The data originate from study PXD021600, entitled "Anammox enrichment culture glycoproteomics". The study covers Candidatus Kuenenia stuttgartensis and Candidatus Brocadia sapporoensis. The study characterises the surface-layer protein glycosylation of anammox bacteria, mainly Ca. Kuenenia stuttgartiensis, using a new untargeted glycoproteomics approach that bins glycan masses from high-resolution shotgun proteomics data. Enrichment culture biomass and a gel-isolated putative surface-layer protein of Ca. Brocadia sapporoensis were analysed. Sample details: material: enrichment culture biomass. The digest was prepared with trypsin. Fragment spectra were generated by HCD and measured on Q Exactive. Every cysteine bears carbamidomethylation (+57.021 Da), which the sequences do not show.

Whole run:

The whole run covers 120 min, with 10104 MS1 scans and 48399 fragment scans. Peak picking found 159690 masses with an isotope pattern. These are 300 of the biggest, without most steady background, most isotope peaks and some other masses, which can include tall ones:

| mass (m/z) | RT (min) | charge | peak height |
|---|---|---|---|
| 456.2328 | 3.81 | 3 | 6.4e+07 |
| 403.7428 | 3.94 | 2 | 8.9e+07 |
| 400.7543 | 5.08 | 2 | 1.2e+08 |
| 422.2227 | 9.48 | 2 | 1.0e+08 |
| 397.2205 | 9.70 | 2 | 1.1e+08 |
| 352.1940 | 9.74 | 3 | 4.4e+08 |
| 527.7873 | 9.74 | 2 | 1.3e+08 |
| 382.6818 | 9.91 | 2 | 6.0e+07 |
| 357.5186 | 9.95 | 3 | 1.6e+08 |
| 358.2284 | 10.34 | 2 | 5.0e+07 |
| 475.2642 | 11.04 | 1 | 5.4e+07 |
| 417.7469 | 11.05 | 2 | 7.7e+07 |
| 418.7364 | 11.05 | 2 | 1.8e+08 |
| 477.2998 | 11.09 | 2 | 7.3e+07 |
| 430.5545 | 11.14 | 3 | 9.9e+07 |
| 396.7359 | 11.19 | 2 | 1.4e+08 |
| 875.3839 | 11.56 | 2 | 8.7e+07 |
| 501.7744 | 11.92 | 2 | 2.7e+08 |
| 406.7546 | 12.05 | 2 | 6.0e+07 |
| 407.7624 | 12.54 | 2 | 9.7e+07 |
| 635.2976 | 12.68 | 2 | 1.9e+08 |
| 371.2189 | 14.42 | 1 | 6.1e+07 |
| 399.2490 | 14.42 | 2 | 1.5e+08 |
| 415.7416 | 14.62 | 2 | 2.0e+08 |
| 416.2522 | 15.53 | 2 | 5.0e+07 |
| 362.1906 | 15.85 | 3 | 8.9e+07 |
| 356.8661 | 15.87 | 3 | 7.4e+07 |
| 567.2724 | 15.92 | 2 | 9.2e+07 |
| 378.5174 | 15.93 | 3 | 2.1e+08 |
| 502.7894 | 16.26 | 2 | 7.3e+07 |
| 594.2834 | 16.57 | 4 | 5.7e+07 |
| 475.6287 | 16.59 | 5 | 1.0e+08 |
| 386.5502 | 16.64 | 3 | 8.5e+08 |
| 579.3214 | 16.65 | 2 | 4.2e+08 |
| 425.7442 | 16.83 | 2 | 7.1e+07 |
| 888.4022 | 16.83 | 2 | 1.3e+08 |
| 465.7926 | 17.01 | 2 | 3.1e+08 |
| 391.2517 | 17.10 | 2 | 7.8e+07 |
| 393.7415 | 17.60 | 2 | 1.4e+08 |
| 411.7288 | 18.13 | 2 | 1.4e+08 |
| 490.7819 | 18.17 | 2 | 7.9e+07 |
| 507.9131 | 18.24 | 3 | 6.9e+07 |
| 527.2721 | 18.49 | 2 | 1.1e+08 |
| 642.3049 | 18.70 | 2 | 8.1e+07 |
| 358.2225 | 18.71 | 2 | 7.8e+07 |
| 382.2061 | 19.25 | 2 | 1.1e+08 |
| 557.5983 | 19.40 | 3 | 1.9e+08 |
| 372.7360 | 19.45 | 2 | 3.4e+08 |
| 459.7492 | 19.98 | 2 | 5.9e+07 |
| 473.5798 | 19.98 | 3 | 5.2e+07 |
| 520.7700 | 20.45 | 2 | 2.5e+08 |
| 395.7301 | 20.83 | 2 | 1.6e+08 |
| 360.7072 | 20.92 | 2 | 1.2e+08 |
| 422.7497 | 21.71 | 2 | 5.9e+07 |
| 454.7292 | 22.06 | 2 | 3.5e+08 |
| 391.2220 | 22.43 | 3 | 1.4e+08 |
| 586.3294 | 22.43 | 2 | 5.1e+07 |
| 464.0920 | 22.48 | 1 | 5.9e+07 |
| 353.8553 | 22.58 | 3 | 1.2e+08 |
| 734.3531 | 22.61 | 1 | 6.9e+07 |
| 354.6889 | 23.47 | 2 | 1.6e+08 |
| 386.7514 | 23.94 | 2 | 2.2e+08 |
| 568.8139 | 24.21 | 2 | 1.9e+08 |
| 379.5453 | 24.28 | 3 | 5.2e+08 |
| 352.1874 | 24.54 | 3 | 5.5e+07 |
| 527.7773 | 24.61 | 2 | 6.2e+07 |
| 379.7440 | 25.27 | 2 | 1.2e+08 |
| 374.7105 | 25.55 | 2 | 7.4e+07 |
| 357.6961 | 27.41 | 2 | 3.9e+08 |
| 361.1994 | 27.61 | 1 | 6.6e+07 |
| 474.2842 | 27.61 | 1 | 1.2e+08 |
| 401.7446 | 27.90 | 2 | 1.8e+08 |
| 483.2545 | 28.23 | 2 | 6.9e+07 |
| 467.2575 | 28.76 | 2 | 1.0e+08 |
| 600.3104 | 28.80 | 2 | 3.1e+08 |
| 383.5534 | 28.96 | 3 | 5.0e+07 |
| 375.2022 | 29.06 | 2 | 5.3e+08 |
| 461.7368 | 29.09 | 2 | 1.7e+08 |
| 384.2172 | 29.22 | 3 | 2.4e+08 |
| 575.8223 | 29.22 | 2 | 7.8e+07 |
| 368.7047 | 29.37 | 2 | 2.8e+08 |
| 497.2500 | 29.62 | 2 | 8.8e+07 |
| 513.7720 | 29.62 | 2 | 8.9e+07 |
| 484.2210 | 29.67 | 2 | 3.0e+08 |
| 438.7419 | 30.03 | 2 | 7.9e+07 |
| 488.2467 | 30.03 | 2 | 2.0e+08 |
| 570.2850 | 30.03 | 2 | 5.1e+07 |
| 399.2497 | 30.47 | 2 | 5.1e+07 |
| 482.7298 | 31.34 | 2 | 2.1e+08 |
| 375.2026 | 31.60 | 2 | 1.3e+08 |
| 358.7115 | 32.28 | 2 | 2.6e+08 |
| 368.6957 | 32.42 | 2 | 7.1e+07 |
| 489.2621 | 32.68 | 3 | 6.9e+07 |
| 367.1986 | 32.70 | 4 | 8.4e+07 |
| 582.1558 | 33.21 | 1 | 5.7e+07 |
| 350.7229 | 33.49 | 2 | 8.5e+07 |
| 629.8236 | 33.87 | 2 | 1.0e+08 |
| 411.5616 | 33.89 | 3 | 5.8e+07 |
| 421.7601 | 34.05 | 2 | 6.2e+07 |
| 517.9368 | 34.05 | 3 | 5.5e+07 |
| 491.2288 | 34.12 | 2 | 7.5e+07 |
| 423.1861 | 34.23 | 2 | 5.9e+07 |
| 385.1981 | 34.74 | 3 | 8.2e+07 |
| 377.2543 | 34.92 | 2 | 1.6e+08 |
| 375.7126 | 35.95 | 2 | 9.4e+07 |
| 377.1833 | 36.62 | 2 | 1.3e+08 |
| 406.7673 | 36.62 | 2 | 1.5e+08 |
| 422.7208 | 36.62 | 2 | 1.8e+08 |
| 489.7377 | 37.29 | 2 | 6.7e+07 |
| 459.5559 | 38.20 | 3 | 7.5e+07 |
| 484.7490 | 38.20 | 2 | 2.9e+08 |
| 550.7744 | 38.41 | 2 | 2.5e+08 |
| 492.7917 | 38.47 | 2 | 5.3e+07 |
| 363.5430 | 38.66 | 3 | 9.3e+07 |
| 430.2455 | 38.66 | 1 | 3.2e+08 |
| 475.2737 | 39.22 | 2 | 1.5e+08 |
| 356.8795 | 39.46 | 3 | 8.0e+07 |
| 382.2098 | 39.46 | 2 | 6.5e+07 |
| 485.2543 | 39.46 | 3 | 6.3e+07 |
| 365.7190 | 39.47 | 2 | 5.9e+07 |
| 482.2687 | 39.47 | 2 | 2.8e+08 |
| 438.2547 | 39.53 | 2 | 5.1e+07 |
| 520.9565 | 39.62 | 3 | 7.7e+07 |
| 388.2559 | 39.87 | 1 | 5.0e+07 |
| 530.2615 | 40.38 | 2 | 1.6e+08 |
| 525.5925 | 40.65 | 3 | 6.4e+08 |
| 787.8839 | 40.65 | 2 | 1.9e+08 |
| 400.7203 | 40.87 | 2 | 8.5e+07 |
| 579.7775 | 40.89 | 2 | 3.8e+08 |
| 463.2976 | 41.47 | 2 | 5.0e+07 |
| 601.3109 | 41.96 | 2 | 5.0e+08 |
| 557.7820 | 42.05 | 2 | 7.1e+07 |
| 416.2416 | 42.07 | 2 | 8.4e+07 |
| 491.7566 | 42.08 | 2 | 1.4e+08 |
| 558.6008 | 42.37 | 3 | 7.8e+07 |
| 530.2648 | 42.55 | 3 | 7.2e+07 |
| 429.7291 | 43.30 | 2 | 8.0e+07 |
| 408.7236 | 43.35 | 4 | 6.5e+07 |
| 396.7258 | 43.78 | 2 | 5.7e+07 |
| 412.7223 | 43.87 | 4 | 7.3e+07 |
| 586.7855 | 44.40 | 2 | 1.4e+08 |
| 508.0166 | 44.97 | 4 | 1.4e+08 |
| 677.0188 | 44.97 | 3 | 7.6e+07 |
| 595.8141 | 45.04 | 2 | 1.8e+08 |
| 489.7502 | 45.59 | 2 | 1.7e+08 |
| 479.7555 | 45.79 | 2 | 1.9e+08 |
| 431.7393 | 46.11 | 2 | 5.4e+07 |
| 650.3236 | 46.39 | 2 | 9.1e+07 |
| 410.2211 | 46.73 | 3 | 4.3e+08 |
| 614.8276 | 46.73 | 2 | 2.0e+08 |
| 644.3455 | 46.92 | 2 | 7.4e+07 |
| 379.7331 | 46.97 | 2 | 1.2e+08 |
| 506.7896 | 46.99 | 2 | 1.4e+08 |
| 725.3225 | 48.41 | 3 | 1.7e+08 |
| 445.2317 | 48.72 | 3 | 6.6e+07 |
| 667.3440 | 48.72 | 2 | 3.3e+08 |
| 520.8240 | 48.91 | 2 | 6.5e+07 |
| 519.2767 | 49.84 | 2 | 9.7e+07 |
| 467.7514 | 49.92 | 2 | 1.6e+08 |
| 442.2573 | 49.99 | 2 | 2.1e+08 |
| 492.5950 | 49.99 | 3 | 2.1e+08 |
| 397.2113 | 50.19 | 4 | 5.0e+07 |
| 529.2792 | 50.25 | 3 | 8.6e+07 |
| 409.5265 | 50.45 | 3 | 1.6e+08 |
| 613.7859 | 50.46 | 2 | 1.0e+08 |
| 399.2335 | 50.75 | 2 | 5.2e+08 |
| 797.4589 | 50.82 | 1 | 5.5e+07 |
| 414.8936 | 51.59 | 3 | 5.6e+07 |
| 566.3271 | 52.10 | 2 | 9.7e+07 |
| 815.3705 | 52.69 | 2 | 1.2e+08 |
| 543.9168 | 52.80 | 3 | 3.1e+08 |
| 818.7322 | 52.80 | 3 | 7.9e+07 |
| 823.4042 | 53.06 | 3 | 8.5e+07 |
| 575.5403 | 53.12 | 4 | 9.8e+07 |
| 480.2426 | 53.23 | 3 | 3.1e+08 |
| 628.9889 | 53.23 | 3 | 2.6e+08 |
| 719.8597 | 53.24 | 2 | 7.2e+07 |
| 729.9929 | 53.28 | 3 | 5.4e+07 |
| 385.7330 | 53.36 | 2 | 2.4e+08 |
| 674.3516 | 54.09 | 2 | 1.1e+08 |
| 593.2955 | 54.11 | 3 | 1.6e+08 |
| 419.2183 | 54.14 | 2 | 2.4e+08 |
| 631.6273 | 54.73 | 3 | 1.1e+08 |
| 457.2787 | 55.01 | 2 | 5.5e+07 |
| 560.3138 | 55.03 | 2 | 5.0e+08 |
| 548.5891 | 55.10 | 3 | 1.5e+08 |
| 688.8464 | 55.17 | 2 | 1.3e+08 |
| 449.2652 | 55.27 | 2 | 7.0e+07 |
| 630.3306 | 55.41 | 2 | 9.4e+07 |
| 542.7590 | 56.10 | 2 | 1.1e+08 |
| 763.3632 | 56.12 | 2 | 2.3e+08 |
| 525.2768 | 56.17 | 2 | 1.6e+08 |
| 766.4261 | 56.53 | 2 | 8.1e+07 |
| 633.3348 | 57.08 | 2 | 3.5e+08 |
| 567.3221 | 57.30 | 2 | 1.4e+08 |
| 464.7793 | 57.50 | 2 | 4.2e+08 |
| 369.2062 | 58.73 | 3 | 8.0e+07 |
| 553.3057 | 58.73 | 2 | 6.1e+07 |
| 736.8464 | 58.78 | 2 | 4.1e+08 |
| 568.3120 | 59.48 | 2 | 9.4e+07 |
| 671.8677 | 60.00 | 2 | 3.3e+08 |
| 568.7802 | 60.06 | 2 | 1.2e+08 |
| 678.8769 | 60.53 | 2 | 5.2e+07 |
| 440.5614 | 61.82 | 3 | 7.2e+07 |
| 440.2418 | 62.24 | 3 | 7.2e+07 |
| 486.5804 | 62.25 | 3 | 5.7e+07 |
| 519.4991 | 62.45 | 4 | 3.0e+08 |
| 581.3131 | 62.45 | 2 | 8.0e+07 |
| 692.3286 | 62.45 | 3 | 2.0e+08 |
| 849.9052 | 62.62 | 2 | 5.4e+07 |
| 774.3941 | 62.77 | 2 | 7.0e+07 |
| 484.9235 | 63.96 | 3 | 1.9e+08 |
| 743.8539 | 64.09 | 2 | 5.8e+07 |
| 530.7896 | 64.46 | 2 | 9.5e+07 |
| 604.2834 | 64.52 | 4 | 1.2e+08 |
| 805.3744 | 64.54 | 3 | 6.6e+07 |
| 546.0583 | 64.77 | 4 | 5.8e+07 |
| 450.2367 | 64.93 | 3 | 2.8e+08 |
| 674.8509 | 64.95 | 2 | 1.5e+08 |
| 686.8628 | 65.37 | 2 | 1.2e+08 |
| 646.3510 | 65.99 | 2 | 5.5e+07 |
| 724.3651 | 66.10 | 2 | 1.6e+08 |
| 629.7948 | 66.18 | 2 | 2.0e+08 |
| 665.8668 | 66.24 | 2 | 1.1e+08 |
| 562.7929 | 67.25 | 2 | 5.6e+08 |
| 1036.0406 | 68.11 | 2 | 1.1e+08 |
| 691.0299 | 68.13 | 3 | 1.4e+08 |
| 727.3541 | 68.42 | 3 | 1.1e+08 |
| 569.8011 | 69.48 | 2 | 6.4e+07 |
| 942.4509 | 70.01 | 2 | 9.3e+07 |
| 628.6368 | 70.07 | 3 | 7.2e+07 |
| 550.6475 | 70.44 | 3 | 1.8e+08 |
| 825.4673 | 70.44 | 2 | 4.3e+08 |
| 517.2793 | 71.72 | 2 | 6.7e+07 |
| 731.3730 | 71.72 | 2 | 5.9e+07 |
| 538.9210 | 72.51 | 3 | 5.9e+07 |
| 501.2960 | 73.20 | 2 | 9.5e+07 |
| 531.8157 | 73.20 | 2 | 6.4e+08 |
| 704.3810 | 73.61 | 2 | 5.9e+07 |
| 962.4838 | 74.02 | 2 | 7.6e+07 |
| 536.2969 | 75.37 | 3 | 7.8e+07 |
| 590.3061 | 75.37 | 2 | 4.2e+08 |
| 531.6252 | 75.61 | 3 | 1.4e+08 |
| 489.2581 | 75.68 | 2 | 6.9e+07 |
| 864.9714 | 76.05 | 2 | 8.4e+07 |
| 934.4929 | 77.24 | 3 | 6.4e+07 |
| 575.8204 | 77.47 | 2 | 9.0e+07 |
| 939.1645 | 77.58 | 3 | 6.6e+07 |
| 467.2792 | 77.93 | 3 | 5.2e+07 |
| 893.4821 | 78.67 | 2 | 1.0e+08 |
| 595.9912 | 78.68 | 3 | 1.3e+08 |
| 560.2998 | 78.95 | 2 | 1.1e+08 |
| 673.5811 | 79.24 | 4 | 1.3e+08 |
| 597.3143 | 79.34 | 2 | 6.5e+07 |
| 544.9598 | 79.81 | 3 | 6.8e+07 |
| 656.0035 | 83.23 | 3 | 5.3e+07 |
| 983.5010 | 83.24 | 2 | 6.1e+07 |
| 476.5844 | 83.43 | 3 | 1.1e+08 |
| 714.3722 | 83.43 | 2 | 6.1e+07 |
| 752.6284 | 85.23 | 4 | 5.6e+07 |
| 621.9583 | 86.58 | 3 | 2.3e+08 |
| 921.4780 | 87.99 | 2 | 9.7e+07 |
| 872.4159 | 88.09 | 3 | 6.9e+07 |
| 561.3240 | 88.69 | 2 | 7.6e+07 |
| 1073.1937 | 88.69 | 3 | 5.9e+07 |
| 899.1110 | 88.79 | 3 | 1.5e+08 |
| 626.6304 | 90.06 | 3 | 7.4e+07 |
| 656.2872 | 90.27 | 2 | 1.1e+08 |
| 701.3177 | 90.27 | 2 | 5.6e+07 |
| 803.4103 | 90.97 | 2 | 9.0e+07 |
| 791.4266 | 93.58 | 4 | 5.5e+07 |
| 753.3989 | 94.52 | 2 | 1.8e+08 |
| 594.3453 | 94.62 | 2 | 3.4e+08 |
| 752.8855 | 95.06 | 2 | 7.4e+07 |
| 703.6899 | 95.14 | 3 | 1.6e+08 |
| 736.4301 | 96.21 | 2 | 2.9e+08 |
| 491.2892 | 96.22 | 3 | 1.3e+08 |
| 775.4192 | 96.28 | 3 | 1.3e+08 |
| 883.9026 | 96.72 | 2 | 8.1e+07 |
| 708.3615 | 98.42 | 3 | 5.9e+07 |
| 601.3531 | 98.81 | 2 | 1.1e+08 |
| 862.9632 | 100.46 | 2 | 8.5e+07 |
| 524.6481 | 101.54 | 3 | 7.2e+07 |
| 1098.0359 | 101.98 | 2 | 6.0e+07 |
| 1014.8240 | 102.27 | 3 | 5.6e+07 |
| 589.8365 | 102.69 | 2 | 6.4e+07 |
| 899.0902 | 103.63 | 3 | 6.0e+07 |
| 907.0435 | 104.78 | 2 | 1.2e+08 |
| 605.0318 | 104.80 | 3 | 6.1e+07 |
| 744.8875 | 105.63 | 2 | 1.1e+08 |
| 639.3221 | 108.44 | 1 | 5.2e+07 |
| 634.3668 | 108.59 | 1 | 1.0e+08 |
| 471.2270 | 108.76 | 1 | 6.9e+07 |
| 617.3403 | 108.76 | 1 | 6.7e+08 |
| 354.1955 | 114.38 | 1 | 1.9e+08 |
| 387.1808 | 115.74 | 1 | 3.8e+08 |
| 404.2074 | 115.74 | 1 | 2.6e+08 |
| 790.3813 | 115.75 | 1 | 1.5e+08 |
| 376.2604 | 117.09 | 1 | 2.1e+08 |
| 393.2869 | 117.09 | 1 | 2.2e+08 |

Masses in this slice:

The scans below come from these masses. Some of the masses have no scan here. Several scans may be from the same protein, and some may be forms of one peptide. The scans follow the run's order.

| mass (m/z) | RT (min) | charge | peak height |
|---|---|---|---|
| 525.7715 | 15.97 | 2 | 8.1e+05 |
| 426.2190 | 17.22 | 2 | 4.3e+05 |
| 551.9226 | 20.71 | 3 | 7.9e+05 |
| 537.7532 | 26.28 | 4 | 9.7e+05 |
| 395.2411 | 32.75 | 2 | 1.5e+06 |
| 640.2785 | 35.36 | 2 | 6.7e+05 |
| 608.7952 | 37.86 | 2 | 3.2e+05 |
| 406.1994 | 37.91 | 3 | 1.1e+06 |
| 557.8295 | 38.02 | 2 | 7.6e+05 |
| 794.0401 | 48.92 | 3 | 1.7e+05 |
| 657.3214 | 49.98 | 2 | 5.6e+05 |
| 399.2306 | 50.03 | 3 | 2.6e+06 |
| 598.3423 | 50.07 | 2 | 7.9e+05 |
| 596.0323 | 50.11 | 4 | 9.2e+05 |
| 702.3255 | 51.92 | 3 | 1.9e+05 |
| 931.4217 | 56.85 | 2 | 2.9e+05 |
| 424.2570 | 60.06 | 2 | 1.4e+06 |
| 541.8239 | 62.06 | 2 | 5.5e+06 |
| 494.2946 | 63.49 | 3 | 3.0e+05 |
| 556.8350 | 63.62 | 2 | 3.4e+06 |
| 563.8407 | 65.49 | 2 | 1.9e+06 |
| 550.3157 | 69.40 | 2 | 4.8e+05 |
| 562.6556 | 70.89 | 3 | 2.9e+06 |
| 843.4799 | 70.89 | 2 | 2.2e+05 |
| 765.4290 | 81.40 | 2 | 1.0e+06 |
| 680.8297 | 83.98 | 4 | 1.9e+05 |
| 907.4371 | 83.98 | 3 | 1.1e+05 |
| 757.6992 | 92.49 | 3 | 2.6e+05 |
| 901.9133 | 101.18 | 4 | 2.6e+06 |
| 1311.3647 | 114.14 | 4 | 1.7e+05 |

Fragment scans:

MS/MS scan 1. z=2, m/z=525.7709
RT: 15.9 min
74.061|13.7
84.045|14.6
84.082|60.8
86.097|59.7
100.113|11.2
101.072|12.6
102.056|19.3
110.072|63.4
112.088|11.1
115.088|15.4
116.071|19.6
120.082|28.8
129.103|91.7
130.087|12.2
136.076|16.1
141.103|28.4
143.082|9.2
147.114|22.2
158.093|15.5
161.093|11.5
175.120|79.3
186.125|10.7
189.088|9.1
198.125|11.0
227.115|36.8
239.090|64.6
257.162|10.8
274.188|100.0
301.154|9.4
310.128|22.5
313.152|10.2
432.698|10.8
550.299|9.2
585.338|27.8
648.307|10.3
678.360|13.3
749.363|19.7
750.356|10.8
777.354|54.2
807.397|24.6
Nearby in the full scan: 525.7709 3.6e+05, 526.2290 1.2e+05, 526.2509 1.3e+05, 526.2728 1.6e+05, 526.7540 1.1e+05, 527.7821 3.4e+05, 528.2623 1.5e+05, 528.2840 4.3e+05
Ion assignments: {"y1 +R": 175.120, "y2 +V": 274.188, "y4 +FE": 550.299, "y5 +Q": 678.360, "y6 +E": 807.397, "b5": 648.307, "b6 +E": 777.354, "y1-NH3": 158.093, "y2-NH3": 257.162, "b2-NH3": 227.115, "a6": 749.363, "imm(E-H2O)": 84.045, "imm(Q)": 101.072, "imm(E)": 102.056, "imm(R-NH3)": 112.088, "imm(F)": 120.082}
Candidate sequences:
1) SREQFEVR | firm
From: Small ribosomal subunit protein uS10 (rpsJ, Q1Q139, Kuenenia stuttgartiensis)

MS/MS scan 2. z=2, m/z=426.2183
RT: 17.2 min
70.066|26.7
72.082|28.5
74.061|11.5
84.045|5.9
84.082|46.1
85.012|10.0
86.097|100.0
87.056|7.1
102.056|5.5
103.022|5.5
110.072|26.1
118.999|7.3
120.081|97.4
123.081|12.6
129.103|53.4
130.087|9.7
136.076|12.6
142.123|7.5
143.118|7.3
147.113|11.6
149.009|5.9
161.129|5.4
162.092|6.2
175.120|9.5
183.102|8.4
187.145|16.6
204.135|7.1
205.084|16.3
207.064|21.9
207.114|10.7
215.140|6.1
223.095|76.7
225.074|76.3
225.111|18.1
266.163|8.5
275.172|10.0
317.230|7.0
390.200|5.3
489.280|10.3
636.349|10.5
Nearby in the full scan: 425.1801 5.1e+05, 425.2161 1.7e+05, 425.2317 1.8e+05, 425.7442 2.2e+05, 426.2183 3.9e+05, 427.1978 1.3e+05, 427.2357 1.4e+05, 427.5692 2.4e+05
Ion assignments: {"y1 +K": 147.113, "y2 +G": 204.135, "y3 +A": 275.172, "y4 +D": 390.200, "y1-H2O": 129.103, "y1-NH3": 130.087, "a2": 207.114, "imm(K-NH3)": 84.082, "imm(L/I)": 86.097, "imm(N)": 87.056, "imm(F)": 120.081}
Candidate sequences:
1) FSNLDAGK | fair
From: Exported protein (KsCSTR_35980, Q1Q6M3, Kuenenia stuttgartiensis), if the peptide is right

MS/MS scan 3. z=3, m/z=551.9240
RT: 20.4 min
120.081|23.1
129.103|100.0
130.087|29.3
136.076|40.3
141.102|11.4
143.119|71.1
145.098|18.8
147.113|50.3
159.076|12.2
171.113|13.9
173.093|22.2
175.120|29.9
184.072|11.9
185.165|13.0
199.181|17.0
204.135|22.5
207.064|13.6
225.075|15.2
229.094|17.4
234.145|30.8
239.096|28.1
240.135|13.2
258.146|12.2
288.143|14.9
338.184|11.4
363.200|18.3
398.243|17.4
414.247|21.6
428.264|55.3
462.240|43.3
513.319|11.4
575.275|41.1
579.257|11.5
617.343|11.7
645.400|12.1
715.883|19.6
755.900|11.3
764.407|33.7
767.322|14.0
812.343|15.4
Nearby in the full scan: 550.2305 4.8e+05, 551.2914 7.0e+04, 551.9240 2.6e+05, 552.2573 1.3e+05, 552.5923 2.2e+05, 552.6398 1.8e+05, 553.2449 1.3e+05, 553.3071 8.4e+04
Ion assignments: {"y1 +K": 147.113, "y2 +S": 234.145, "y5 +HFV": 617.343, "b2 +NN": 229.094, "y1-H2O": 129.103, "y1-NH3": 130.087, "imm(F)": 120.081, "imm(Y)": 136.076}
Candidate sequences:
1) NNEKDGESYHFVSK | good
From: Guanylate kinase (gmk, Q1Q4T3, Kuenenia stuttgartiensis)

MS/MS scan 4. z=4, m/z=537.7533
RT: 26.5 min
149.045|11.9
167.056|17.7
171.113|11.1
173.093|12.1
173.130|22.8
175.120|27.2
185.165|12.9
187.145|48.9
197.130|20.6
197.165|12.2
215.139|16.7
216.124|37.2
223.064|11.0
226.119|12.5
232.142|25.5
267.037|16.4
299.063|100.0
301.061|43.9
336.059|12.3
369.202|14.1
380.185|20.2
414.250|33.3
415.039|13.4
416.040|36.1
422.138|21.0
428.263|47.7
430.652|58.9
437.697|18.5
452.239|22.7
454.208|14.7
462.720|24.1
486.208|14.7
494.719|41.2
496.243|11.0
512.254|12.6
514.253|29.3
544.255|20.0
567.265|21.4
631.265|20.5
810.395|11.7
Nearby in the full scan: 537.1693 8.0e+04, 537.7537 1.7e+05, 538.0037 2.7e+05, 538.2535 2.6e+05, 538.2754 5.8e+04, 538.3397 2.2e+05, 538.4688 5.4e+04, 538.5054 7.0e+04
Ion assignments: none made
Candidate sequences: unidentified

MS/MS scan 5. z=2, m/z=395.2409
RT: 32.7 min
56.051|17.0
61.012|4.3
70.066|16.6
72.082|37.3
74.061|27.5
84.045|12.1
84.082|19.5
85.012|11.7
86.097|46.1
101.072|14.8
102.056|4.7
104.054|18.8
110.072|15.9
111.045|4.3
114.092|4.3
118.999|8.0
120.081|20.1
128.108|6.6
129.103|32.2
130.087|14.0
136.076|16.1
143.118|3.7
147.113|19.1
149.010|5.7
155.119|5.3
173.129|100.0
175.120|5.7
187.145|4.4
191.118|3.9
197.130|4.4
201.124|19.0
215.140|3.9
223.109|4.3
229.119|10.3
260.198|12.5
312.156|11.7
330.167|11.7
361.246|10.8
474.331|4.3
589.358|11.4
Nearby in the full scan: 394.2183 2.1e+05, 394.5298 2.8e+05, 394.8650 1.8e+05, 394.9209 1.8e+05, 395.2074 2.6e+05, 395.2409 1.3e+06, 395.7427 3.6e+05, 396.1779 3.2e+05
Ion assignments: {"y1 +K": 147.113, "y2 +L": 260.198, "y3 +T": 361.246, "y4 +I": 474.331, "y5 +D": 589.358, "b2 +TV": 201.124, "y1-H2O": 129.103, "y1-NH3": 130.087, "a1": 74.061, "a2": 173.129, "internal IT-CO": 187.145, "internal IT-H2O": 197.130, "internal IT": 215.140, "internal DI": 229.119, "internal DIT-H2O": 312.156, "internal DIT": 330.167, "imm(V)": 72.082, "imm(K-NH3)": 84.082, "imm(L/I)": 86.097}
Candidate sequences:
1) TVDITLK | firm
From: Exported protein (KsCSTR_35980, Q1Q6M3, Kuenenia stuttgartiensis)

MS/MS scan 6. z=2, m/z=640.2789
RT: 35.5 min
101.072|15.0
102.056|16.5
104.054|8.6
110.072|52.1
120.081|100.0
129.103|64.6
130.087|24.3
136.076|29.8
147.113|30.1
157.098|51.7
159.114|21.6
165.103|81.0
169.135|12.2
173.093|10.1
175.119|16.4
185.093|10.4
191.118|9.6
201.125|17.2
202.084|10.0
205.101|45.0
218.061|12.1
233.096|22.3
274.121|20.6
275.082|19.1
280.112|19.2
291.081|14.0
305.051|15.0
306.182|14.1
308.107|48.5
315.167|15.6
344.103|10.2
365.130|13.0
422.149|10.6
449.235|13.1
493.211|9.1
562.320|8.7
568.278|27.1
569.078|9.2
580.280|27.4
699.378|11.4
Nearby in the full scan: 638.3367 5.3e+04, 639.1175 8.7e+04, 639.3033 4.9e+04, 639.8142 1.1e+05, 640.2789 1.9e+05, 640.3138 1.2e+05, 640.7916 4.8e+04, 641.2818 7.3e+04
Ion assignments: none made
Candidate sequences: no peptide assigned

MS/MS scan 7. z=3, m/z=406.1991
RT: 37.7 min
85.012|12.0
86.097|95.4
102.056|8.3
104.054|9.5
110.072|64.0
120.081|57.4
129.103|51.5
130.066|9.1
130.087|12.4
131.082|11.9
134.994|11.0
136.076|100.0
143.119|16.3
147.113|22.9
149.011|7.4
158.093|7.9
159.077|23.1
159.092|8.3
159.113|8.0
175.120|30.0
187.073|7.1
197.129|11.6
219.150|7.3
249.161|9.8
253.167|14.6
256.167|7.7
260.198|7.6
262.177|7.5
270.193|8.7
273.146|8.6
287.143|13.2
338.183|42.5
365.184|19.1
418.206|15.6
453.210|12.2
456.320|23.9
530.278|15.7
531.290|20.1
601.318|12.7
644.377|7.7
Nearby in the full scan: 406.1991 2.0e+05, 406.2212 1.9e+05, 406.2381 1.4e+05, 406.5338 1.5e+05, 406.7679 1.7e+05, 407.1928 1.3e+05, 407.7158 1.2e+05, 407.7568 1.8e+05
Ion assignments: {"y1 +R": 175.120, "y2 +Y": 338.183, "y3 +D": 453.210, "b2 +IR": 270.193, "b4 +ME": 530.278, "b5 +A": 601.318, "y1-NH3": 158.093, "b2-NH3": 253.167, "imm(L/I)": 86.097, "imm(E)": 102.056, "imm(M)": 104.054, "imm(Y)": 136.076}
Candidate sequences:
1) IRMEAYDYR | firm
From: Small ribosomal subunit protein uS10 (rpsJ, Q1Q139, Kuenenia stuttgartiensis)

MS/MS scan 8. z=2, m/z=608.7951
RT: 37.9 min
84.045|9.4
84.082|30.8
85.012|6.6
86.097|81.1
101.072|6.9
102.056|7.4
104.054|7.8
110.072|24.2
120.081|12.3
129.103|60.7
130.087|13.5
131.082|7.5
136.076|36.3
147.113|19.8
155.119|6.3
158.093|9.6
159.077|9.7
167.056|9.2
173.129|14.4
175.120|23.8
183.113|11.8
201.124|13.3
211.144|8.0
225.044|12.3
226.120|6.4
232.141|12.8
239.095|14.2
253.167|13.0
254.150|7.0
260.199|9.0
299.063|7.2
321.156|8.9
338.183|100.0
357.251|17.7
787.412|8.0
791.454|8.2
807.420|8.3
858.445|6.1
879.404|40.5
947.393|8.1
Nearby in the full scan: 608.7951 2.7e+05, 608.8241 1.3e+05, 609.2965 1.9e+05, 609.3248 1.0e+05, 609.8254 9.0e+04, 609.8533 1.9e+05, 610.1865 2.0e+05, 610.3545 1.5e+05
Ion assignments: {"y1 +R": 175.120, "y2 +Y": 338.183, "y7": 947.393, "b7": 879.404, "y1-NH3": 158.093, "y2-NH3": 321.156, "b2-NH3": 253.167, "imm(E-H2O)": 84.045, "imm(L/I)": 86.097, "imm(E)": 102.056, "imm(M)": 104.054, "imm(Y)": 136.076}
Candidate sequences:
1) IRMEAYDYR | good
From: Small ribosomal subunit protein uS10 (rpsJ, Q1Q139, Kuenenia stuttgartiensis)

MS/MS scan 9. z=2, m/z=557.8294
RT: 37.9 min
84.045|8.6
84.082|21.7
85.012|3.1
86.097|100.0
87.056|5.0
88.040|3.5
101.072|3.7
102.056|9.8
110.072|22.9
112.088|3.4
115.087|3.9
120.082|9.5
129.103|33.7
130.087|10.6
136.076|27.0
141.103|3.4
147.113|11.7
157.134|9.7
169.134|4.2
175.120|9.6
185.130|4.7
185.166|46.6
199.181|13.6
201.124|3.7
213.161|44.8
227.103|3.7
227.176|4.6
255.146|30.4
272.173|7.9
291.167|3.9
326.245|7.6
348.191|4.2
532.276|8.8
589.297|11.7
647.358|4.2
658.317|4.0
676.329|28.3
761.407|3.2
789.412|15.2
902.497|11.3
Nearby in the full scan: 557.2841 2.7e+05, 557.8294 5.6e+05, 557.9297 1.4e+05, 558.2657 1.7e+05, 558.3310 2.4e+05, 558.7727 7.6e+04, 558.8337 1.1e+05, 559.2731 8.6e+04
Ion assignments: {"y1 +K": 147.113, "y3 +SG": 291.167, "y4 +G": 348.191, "y6 +PS": 532.276, "y7 +G": 589.297, "y8 +S": 676.329, "y9 +I": 789.412, "y10 +I": 902.497, "b2 +IV": 213.161, "b3 +I": 326.245, "y1-H2O": 129.103, "y1-NH3": 130.087, "y8-H2O": 658.317, "a2": 185.166, "internal II-CO": 199.181, "internal IS": 201.124, "internal II": 227.176, "imm(K-NH3)": 84.082, "imm(L/I)": 86.097}
Candidate sequences:
1) IVIISGPSGSGK | good
2) LVIISGPSGSGK | speculative
The sequence fits with Ile and with Leu.
From: Guanylate kinase (gmk, Q1Q4T3, Kuenenia stuttgartiensis)

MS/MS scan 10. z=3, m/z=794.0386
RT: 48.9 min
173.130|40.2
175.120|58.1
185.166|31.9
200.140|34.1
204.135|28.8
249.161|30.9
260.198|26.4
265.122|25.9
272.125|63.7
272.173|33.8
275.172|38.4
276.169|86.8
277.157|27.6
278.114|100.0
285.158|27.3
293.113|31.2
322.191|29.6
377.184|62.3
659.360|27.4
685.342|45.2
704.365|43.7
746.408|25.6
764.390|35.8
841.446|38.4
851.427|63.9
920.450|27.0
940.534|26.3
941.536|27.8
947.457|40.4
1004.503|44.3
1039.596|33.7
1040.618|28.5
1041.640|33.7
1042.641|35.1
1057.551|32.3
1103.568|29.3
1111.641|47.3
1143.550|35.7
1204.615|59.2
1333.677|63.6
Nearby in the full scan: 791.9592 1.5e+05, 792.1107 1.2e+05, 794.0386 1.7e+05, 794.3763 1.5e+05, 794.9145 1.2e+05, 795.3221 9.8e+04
Ion assignments: {"y2 +GK": 204.135, "y3 +A": 275.172, "y7": 704.365, "y8 +F": 851.427, "y10 +YE": 1143.550, "b2 +FK": 276.169, "b6-H2O": 659.360}
Candidate sequences:
1) FKDKGTTGTN[+0.9840]GEYEFSNLDAGK | good
From: Exported protein (KsCSTR_35980, Q1Q6M3, Kuenenia stuttgartiensis)

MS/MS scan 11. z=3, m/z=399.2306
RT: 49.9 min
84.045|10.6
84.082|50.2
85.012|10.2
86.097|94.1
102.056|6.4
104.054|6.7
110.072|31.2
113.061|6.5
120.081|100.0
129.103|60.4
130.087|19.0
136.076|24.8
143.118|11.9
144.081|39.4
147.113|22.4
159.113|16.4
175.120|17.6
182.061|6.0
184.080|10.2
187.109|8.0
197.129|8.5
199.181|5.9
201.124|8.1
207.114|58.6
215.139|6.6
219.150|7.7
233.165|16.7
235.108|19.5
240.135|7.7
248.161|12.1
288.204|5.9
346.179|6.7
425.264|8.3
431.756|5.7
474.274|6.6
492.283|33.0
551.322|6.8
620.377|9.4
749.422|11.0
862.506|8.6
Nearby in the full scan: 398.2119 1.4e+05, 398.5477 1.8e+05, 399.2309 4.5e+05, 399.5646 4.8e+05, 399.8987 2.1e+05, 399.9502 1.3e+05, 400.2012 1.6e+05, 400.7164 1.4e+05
Ion assignments: {"y1 +K": 147.113, "y2 +T": 248.161, "y4 +PF": 492.283, "y5 +K": 620.377, "y6 +E": 749.422, "y7 +L": 862.506, "y7++": 431.756, "b2 +VS": 187.109, "y1-H2O": 129.103, "y1-NH3": 130.087, "y4-H2O": 474.274, "a2": 159.113, "internal SF-CO": 207.114, "internal SF": 235.108, "internal PFT": 346.179, "imm(E-H2O)": 84.045, "imm(K-NH3)": 84.082, "imm(L/I)": 86.097, "imm(E)": 102.056, "imm(F)": 120.081}
Candidate sequences:
1) VSFLEKPFTK | firm
From: Response regulator SypE (cheY, Q1PYR1, Kuenenia stuttgartiensis)

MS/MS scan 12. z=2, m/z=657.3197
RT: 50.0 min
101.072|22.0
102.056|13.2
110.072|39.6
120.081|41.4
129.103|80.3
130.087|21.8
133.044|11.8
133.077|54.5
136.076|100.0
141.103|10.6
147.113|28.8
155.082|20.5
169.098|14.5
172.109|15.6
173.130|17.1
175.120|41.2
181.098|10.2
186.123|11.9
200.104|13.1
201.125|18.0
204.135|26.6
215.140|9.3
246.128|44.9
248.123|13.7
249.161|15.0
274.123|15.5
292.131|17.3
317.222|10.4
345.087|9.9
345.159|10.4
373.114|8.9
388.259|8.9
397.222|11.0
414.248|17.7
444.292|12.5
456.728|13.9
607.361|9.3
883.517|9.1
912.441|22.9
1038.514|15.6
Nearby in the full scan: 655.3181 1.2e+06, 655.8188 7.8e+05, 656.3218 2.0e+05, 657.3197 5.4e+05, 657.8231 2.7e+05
Ion assignments: {"y1 +K": 147.113, "y2 +G": 204.135, "y3 +L": 317.222, "y4 +A": 388.259, "b2 +QA": 200.104, "y1-H2O": 129.103, "y1-NH3": 130.087, "y2-H2O": 186.123, "b3-H2O": 345.159, "a1": 101.072, "a2": 172.109, "imm(F)": 120.081, "imm(C(cam))": 133.044, "imm(Y)": 136.076}
Candidate sequences:
1) QAYQCFQALGK | firm
From: Response regulator SypE (cheY, Q1PYR1, Kuenenia stuttgartiensis)

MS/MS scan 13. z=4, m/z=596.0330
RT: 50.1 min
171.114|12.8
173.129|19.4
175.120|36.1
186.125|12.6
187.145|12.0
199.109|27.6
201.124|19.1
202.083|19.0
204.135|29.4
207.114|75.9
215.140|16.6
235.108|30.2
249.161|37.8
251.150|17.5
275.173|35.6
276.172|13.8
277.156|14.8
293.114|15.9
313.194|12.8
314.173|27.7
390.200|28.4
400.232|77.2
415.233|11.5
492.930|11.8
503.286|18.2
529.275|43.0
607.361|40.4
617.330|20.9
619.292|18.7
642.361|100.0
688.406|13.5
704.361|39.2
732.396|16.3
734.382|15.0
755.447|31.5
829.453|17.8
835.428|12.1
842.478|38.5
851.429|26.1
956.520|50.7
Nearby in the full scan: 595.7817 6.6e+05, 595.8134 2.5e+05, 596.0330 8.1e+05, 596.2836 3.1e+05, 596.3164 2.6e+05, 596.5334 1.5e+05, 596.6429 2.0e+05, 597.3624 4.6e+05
Ion assignments: {"y2 +GK": 204.135, "y3 +A": 275.173, "y4 +D": 390.200, "y5 +L": 503.286, "y6 +N": 617.330, "y7 +S": 704.361, "y8 +F": 851.429, "b2 +FK": 276.172, "b8": 835.428, "b12++": 619.292, "y2-H2O": 186.125}
Candidate sequences:
1) FKDKGTTGTN[+0.9840]GEYEFSNLDAGK picked at isotope +1 | good
From: Exported protein (KsCSTR_35980, Q1Q6M3, Kuenenia stuttgartiensis)

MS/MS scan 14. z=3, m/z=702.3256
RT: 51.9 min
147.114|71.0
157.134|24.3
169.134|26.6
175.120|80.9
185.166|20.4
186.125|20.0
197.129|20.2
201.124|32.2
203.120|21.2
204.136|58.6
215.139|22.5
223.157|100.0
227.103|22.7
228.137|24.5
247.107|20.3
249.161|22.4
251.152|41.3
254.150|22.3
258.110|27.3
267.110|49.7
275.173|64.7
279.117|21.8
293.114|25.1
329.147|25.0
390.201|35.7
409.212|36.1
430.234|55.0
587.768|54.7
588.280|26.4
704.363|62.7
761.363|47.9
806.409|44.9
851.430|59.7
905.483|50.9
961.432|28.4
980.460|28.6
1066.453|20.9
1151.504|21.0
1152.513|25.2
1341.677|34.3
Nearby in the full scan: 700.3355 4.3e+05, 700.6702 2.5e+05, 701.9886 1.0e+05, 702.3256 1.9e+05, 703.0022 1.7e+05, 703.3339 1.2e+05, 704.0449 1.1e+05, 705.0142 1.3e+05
Ion assignments: {"y1 +K": 147.114, "y2 +G": 204.136, "y3 +A": 275.173, "y4 +D": 390.201, "y7 +SNL": 704.363, "y8 +F": 851.430, "b10": 961.432, "y2-H2O": 186.125, "b2-NH3": 227.103}
Candidate sequences:
1) DKGTTGTNGEYEFSNLDAGK picked at isotope +1 | good
From: Exported protein (KsCSTR_35980, Q1Q6M3, Kuenenia stuttgartiensis)

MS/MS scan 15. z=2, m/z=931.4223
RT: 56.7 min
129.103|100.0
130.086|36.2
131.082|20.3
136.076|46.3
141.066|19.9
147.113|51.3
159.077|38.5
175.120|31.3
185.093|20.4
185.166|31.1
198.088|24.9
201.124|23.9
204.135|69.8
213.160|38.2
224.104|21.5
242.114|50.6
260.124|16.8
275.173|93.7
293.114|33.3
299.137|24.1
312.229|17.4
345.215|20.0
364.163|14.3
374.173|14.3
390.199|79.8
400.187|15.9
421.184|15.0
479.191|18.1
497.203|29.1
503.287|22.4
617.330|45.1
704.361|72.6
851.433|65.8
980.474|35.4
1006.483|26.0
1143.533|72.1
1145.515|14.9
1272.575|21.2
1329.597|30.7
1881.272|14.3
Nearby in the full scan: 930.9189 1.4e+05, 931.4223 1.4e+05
Ion assignments: {"y1 +K": 147.113, "y2 +G": 204.135, "y3 +A": 275.173, "y4 +D": 390.199, "y5 +L": 503.287, "y6 +N": 617.330, "y7 +S": 704.361, "y8 +F": 851.433, "y9 +E": 980.474, "y10 +Y": 1143.533, "y11 +E": 1272.575, "y12 +G": 1329.597, "b2 +GT": 159.077, "b3 +T": 260.124, "y1-H2O": 129.103, "y1-NH3": 130.086, "b2-H2O": 141.066, "b3-H2O": 242.114, "b4-H2O": 299.137, "b5-H2O": 400.187, "a2": 131.082, "internal EY": 293.114, "imm(Y)": 136.076}
Candidate sequences:
1) GTTGTNGEYEFSNLDAGK picked at isotope +1 | firm
From: Exported protein (KsCSTR_35980, Q1Q6M3, Kuenenia stuttgartiensis)

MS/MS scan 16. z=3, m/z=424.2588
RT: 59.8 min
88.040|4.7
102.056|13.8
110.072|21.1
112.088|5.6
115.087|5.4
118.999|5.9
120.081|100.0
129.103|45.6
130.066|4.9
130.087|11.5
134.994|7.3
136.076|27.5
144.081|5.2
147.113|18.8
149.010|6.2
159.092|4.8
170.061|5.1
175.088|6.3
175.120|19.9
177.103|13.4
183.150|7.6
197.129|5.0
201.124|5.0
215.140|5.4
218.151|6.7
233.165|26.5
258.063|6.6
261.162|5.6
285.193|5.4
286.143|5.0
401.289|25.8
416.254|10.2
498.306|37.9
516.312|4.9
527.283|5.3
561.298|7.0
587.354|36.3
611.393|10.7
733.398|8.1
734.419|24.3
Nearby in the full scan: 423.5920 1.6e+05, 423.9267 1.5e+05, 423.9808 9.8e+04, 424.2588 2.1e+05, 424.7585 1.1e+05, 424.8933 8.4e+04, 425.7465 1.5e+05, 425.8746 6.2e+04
Ion assignments: {"y1 +K": 147.113, "y2 +A": 218.151, "y4 +PT": 416.254, "b4": 498.306, "b5 +I": 611.393, "y1-H2O": 129.103, "y1-NH3": 130.087, "y2-NH3": 201.124, "y5-H2O": 527.283, "imm(D)": 88.040, "imm(E)": 102.056, "imm(R-NH3)": 112.088}
Candidate sequences:
1) RLIDILEPTAK picked at isotope +2 | good
From: Small ribosomal subunit protein uS10 (rpsJ, Q1Q139, Kuenenia stuttgartiensis)

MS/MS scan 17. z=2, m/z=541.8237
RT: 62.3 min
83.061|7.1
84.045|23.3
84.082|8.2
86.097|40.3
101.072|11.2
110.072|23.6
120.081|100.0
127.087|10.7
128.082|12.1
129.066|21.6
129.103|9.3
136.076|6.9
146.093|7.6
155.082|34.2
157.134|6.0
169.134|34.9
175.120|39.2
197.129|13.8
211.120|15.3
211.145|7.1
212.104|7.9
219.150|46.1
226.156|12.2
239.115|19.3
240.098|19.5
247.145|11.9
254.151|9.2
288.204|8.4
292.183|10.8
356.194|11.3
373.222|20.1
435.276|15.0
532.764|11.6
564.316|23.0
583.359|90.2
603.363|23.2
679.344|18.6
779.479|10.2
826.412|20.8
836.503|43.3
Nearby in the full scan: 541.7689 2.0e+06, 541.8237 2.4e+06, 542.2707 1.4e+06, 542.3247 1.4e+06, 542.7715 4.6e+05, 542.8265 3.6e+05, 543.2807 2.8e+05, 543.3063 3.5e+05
Ion assignments: {"y1 +R": 175.120, "y3 +PT": 373.222, "y5 +PL": 583.359, "y5++": 292.183, "y7 +PV": 779.479, "y8 +G": 836.503, "b2 +VF": 247.145, "y3-NH3": 356.194, "a2": 219.150, "internal GP-CO": 127.087, "internal GP": 155.082, "internal PV-CO": 169.134, "internal PV": 197.129, "internal PL": 211.145, "internal GPV": 254.151, "imm(L/I)": 86.097, "imm(F)": 120.081}
Candidate sequences:
1) VFGPVPLPTR | firm
From: Small ribosomal subunit protein uS10 (rpsJ, Q1Q139, Kuenenia stuttgartiensis)
Another precursor seems to contribute: QQFDEFLR (2+, m/z 541.77): y2 288.204, y3 435.276, y4 564.316, y5 679.344, y6 826.412

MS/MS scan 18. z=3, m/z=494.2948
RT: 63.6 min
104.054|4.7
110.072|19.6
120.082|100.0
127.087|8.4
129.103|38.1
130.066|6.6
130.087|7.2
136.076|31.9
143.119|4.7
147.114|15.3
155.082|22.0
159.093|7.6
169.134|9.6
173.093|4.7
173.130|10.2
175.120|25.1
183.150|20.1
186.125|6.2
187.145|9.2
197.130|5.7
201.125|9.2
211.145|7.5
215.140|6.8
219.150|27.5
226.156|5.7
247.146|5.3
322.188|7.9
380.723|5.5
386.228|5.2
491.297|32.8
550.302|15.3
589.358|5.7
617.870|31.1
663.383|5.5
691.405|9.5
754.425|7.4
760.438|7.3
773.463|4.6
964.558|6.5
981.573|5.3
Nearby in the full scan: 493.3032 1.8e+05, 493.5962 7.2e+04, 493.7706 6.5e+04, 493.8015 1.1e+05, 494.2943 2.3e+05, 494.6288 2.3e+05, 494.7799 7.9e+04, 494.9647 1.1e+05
Relative to scan 17, this peptide measures about 398.23 Da heavier. The peaks in common include that scan's b2 and y1. Shifted by that mass, divided by the ion's charge: scan 17's y5++ to 491.297 (y8++ here).
Ion assignments: {"y1 +R": 175.120, "y6++": 386.228, "y8++ +PL": 491.297, "y11++ +GPV": 617.870, "y12++ +F": 691.405, "b2 +VF": 247.146, "b11++": 589.358, "y6-NH3": 754.425, "y8-NH3": 964.558, "a2": 219.150, "internal GP-CO": 127.087, "internal GP": 155.082, "internal PV-CO": 169.134, "internal PL-CO": 183.150, "internal PV": 197.130, "internal PL": 211.145, "imm(F)": 120.082}
Candidate sequences:
1) VFGPVPLPTRIER | firm
From: Small ribosomal subunit protein uS10 (rpsJ, Q1Q139, Kuenenia stuttgartiensis)

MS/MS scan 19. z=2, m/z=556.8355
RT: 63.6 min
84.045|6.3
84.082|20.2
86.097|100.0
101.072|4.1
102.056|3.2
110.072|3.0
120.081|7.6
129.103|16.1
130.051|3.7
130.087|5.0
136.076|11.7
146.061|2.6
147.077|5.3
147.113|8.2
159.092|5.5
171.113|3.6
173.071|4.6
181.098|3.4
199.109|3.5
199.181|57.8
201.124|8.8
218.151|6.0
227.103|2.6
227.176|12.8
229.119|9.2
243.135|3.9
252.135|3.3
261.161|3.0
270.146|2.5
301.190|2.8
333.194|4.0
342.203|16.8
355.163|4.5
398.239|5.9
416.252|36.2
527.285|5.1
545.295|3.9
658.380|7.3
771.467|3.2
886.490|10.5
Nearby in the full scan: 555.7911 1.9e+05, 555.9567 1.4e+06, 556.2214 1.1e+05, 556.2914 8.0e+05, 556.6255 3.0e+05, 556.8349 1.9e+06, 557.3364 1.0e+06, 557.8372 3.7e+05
Ion assignments: {"y1 +K": 147.113, "y2 +A": 218.151, "y4 +PT": 416.252, "y5 +E": 545.295, "y6 +L": 658.380, "y7 +I": 771.467, "y8 +D": 886.490, "b2 +LI": 227.176, "b3 +D": 342.203, "y1-H2O": 129.103, "y1-NH3": 130.087, "y2-NH3": 201.124, "y3-H2O": 301.190, "y4-H2O": 398.239, "y5-H2O": 527.285, "a2": 199.181, "internal PT-CO": 171.113, "internal PT-H2O": 181.098, "internal PT": 199.109, "internal EP": 227.103, "internal ID": 229.119, "internal LE": 243.135, "internal PTA-H2O": 252.135, "internal PTA": 270.146, "imm(E-H2O)": 84.045, "imm(K-NH3)": 84.082, "imm(L/I)": 86.097, "imm(E)": 102.056}
Candidate sequences:
1) LIDILEPTAK | firm
From: Small ribosomal subunit protein uS10 (rpsJ, Q1Q139, Kuenenia stuttgartiensis)

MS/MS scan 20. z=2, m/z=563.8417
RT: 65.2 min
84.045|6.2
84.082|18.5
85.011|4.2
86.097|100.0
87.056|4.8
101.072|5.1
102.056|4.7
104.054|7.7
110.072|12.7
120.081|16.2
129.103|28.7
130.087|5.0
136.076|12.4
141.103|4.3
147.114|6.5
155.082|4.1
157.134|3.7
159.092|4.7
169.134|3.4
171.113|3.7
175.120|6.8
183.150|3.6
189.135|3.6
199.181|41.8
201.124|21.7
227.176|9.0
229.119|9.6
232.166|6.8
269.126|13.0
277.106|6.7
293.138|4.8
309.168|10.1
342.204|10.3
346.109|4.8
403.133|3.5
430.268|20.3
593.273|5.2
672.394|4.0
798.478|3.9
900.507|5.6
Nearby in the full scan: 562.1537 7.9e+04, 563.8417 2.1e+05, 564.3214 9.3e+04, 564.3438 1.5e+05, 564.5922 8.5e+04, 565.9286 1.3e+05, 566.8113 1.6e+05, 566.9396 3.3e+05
Ion assignments: none made
Candidate sequences: unknown

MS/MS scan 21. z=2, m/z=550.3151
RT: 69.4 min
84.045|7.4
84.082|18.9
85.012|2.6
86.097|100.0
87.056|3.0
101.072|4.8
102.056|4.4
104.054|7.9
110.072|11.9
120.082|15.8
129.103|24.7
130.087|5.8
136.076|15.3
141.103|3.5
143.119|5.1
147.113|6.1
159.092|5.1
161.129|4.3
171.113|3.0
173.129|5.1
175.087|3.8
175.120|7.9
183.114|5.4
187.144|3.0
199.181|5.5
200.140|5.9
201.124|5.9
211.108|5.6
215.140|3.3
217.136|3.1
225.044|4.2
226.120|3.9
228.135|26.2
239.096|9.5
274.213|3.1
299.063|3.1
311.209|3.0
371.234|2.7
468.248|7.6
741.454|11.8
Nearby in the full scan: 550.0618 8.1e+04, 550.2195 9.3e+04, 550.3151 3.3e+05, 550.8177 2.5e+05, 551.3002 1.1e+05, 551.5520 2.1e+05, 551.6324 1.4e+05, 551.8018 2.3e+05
Ion assignments: none made
Candidate sequences: unassigned

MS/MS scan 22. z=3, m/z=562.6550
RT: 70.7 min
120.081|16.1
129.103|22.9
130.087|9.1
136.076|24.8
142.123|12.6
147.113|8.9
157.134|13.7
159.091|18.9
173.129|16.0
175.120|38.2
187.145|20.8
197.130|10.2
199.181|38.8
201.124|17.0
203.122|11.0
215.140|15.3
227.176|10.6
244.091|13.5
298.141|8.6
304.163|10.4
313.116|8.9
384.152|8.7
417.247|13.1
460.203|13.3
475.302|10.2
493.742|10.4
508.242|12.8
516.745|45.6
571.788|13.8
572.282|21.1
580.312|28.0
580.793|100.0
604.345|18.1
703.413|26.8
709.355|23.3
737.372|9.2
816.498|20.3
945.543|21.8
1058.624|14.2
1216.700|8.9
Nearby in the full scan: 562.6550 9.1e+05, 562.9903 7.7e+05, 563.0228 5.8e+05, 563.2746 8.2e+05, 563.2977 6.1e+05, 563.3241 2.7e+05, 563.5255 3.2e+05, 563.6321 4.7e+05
Ion assignments: {"y1 +R": 175.120, "y4 +TAK": 475.302, "y5 +E": 604.345, "y6 +V": 703.413, "y7 +I": 816.498, "y8 +E": 945.543, "y9 +L": 1058.624, "y11 +SA": 1216.700, "b2 +IL": 227.176, "a2": 199.181}
Candidate sequences:
1) ILDQSALEIVETAKR | firm
From: Small ribosomal subunit protein uS10 (rpsJ, Q1Q139, Kuenenia stuttgartiensis)

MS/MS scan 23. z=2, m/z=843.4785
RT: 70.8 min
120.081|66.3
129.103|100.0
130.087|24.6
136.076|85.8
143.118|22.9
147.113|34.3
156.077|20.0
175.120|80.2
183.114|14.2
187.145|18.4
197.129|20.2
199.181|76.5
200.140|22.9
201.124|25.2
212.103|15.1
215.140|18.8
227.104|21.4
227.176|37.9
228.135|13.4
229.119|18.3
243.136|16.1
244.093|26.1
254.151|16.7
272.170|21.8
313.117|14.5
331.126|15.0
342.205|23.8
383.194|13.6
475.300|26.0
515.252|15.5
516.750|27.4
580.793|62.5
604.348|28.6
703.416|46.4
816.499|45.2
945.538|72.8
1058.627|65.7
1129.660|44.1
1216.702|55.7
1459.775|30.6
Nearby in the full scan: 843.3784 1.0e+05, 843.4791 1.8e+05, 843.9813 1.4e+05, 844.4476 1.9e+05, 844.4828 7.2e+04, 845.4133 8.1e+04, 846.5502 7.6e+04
Same neutral mass as scan 22, in a different charge state and at about the same time. Shared peaks include scan 22's y1, y4, y5, y6, y7, y8, y9 and y11.
Ion assignments: {"y1 +R": 175.120, "y4 +TAK": 475.300, "y5 +E": 604.348, "y6 +V": 703.416, "y7 +I": 816.499, "y8 +E": 945.538, "y9 +L": 1058.627, "y10 +A": 1129.660, "y11 +S": 1216.702, "y13 +DQ": 1459.775, "b2 +IL": 227.176, "b3 +D": 342.205, "a2": 199.181, "internal AK": 200.140, "internal LD-CO": 201.124, "internal LE-CO": 215.140, "internal LD": 229.119, "internal LE": 243.136, "internal DQ": 244.093, "internal DQS-H2O": 313.117, "internal DQS": 331.126}
Candidate sequences:
1) ILDQSALEIVETAKR | firm
From: Small ribosomal subunit protein uS10 (rpsJ, Q1Q139, Kuenenia stuttgartiensis)

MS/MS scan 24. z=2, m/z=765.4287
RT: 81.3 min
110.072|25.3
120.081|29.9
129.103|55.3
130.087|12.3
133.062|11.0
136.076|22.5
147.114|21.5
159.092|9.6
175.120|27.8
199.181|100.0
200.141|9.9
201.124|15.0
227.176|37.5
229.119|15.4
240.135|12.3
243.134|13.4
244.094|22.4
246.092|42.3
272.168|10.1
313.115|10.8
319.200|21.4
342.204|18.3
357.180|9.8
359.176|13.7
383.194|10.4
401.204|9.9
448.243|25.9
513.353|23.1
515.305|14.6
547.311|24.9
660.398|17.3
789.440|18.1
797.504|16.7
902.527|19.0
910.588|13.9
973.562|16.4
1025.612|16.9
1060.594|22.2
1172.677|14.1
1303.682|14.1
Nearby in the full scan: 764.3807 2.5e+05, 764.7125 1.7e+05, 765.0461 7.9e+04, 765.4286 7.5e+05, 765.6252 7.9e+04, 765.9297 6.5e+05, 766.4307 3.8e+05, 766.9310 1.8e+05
Compared with scan 23, the neutral mass is about 156.10 Da lighter. Recurring here: scan 23's b2 and b3. Moved by the same mass: that scan's y4 to 319.200 (y3 here), y5 to 448.243 (y4 here), y6 to 547.311 (y5 here), y7 to 660.398 (y6 here), y8 to 789.440 (y7 here).
Ion assignments: {"y1 +K": 147.114, "y3 +TA": 319.200, "y4 +E": 448.243, "y5 +V": 547.311, "y6 +I": 660.398, "y7 +E": 789.440, "y8 +L": 902.527, "y9 +A": 973.562, "y10 +S": 1060.594, "y12 +DQ": 1303.682, "b2 +IL": 227.176, "b3 +D": 342.204, "y1-H2O": 129.103, "y1-NH3": 130.087, "y2-H2O": 200.141, "y2-NH3": 201.124, "a2": 199.181, "internal LD": 229.119, "internal LE": 243.134, "internal DQ": 244.094, "internal LDQ": 357.180, "internal SALE": 401.204}
Candidate sequences:
1) ILDQSALEIVETAK | firm
From: Small ribosomal subunit protein uS10 (rpsJ, Q1Q139, Kuenenia stuttgartiensis)

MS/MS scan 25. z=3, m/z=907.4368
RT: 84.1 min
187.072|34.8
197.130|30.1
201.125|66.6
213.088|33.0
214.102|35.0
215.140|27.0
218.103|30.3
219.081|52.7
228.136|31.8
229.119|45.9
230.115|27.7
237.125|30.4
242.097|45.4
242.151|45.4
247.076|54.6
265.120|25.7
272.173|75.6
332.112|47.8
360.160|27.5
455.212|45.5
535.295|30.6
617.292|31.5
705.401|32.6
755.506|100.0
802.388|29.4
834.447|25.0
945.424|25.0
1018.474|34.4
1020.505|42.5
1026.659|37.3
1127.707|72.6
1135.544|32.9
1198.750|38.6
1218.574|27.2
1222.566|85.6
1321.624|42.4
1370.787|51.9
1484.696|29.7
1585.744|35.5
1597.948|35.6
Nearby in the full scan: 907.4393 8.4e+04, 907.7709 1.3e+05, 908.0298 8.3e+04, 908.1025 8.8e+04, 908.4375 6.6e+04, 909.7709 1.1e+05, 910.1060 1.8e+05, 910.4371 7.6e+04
Ion assignments: {"y4": 535.295, "y6 +GL": 705.401, "y7 +E": 834.447, "y9 +GE": 1020.505, "y11 +SD": 1222.566, "y12 +V": 1321.624, "y13 +Y": 1484.696, "b2 +DM": 247.076, "b3 +L": 360.160, "b7": 802.388, "b10 +FSV": 1135.544, "b14": 1585.744, "b9-H2O": 1018.474, "b11-H2O": 1218.574, "a2": 219.081}
Candidate sequences:
1) DMLKGEQFSVTYVSDGEEGLKEMK | firm
From: Response regulator SypE (cheY, Q1PYR1, Kuenenia stuttgartiensis)

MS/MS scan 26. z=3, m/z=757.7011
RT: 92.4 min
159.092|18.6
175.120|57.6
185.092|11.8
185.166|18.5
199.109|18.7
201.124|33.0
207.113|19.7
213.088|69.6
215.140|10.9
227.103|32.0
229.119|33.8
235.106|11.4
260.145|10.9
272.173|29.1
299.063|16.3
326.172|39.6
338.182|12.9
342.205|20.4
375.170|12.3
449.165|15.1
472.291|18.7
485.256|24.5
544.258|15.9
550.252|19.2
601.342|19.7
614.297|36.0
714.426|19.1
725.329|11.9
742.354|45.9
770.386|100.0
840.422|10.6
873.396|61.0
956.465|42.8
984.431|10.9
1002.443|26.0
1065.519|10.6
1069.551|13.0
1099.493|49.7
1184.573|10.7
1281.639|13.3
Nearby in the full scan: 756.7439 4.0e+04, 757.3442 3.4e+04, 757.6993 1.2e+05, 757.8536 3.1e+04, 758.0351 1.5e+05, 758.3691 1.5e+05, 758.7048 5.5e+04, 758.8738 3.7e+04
Ion assignments: {"y1 +R": 175.120, "y2 +Y": 338.182, "y3 +F": 485.256, "y4 +E": 614.297, "y5 +Q": 742.354, "y6 +M": 873.396, "y7 +E": 1002.443, "y8 +P": 1099.493, "y8++": 550.252, "b2 +MK": 260.145, "b3 +D": 375.170, "b5 +LL": 601.342, "b6 +I": 714.426, "y5-NH3": 725.329, "y7-H2O": 984.431, "internal DLL": 342.205}
Candidate sequences:
1) MKDLLIVEDDPEMQEFYR | firm
From: Response regulator SypE (cheY, Q1PYR1, Kuenenia stuttgartiensis)

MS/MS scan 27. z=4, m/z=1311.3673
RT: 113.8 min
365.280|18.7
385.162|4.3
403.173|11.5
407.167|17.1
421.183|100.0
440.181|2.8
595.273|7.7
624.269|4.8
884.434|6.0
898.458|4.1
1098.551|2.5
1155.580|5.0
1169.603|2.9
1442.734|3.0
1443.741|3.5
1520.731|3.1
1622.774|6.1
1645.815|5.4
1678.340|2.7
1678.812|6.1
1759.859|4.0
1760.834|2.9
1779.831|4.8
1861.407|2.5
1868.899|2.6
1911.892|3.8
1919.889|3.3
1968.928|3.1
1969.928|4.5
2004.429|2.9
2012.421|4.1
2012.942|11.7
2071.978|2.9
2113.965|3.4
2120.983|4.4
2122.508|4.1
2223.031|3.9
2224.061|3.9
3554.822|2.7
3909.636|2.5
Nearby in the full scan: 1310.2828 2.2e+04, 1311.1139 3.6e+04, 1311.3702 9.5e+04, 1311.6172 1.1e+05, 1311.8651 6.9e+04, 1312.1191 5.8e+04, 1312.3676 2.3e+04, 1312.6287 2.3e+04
Ion assignments: none made
Candidate sequences: unassigned

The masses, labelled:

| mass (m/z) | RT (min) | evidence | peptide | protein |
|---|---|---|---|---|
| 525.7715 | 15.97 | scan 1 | SREQFEVR | rpsJ |
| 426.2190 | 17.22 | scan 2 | FSNLDAGK (uncertain) | Exported protein (Q1Q6M3), if the peptide is right |
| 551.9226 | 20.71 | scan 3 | NNEKDGESYHFVSK | gmk |
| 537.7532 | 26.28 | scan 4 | unknown | - |
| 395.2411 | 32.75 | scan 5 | TVDITLK | Exported protein (Q1Q6M3) |
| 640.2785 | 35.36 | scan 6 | unknown | - |
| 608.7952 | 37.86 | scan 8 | IRMEAYDYR | rpsJ |
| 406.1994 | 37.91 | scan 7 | IRMEAYDYR | rpsJ |
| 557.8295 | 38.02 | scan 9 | IVIISGPSGSGK | gmk |
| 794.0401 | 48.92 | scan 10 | FKDKGTTGTN[+0.9840]GEYEFSNLDAGK | Exported protein (Q1Q6M3) |
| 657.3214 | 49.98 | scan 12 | QAYQCFQALGK | cheY |
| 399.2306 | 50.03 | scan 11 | VSFLEKPFTK | cheY |
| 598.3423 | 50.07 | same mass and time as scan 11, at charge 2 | VSFLEKPFTK | cheY |
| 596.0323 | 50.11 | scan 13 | FKDKGTTGTN[+0.9840]GEYEFSNLDAGK picked at isotope +1 | Exported protein (Q1Q6M3) |
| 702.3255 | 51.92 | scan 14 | DKGTTGTNGEYEFSNLDAGK picked at isotope +1 | Exported protein (Q1Q6M3) |
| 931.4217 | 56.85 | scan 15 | GTTGTNGEYEFSNLDAGK picked at isotope +1 | Exported protein (Q1Q6M3) |
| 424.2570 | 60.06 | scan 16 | RLIDILEPTAK picked at isotope +2 | rpsJ |
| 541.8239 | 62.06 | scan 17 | VFGPVPLPTR | rpsJ |
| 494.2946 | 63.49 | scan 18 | VFGPVPLPTRIER | rpsJ |
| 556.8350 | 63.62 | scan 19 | LIDILEPTAK | rpsJ |
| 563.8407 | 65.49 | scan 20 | unknown | - |
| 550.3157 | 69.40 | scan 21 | unknown | - |
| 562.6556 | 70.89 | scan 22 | ILDQSALEIVETAKR | rpsJ |
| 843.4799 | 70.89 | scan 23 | ILDQSALEIVETAKR | rpsJ |
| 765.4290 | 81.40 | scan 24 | ILDQSALEIVETAK | rpsJ |
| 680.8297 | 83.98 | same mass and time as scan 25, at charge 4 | DMLKGEQFSVTYVSDGEEGLKEMK | cheY |
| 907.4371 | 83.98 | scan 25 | DMLKGEQFSVTYVSDGEEGLKEMK | cheY |
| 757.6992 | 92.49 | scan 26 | MKDLLIVEDDPEMQEFYR | cheY |
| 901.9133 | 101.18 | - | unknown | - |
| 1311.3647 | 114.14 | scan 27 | unknown | - |

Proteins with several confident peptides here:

- Scans 1, 7, 8, 16, 17, 18, 19, 22, 23 and 24: 8 peptides of Small ribosomal subunit protein uS10 (rpsJ, Q1Q139, Kuenenia stuttgartiensis). These scans cover residues 16-39, 44-56, 69-76 and 80-90 of its 110 residues.
- Scans 3 and 9: 2 peptides of Guanylate kinase (gmk, Q1Q4T3, Kuenenia stuttgartiensis). These scans cover residues 4-15 and 41-54 of its 181 residues.
- Scans 5, 10, 13, 14 and 15: 4 peptides of Exported protein (KsCSTR_35980, Q1Q6M3, Kuenenia stuttgartiensis). These scans cover residues 60-81 and 107-113 of its 139 residues. Scan 2 may belong here too.
- Scans 11, 12, 25 and 26: 4 peptides of Response regulator SypE (cheY, Q1PYR1, Kuenenia stuttgartiensis). These scans cover residues 1-42 and 87-107 of its 118 residues.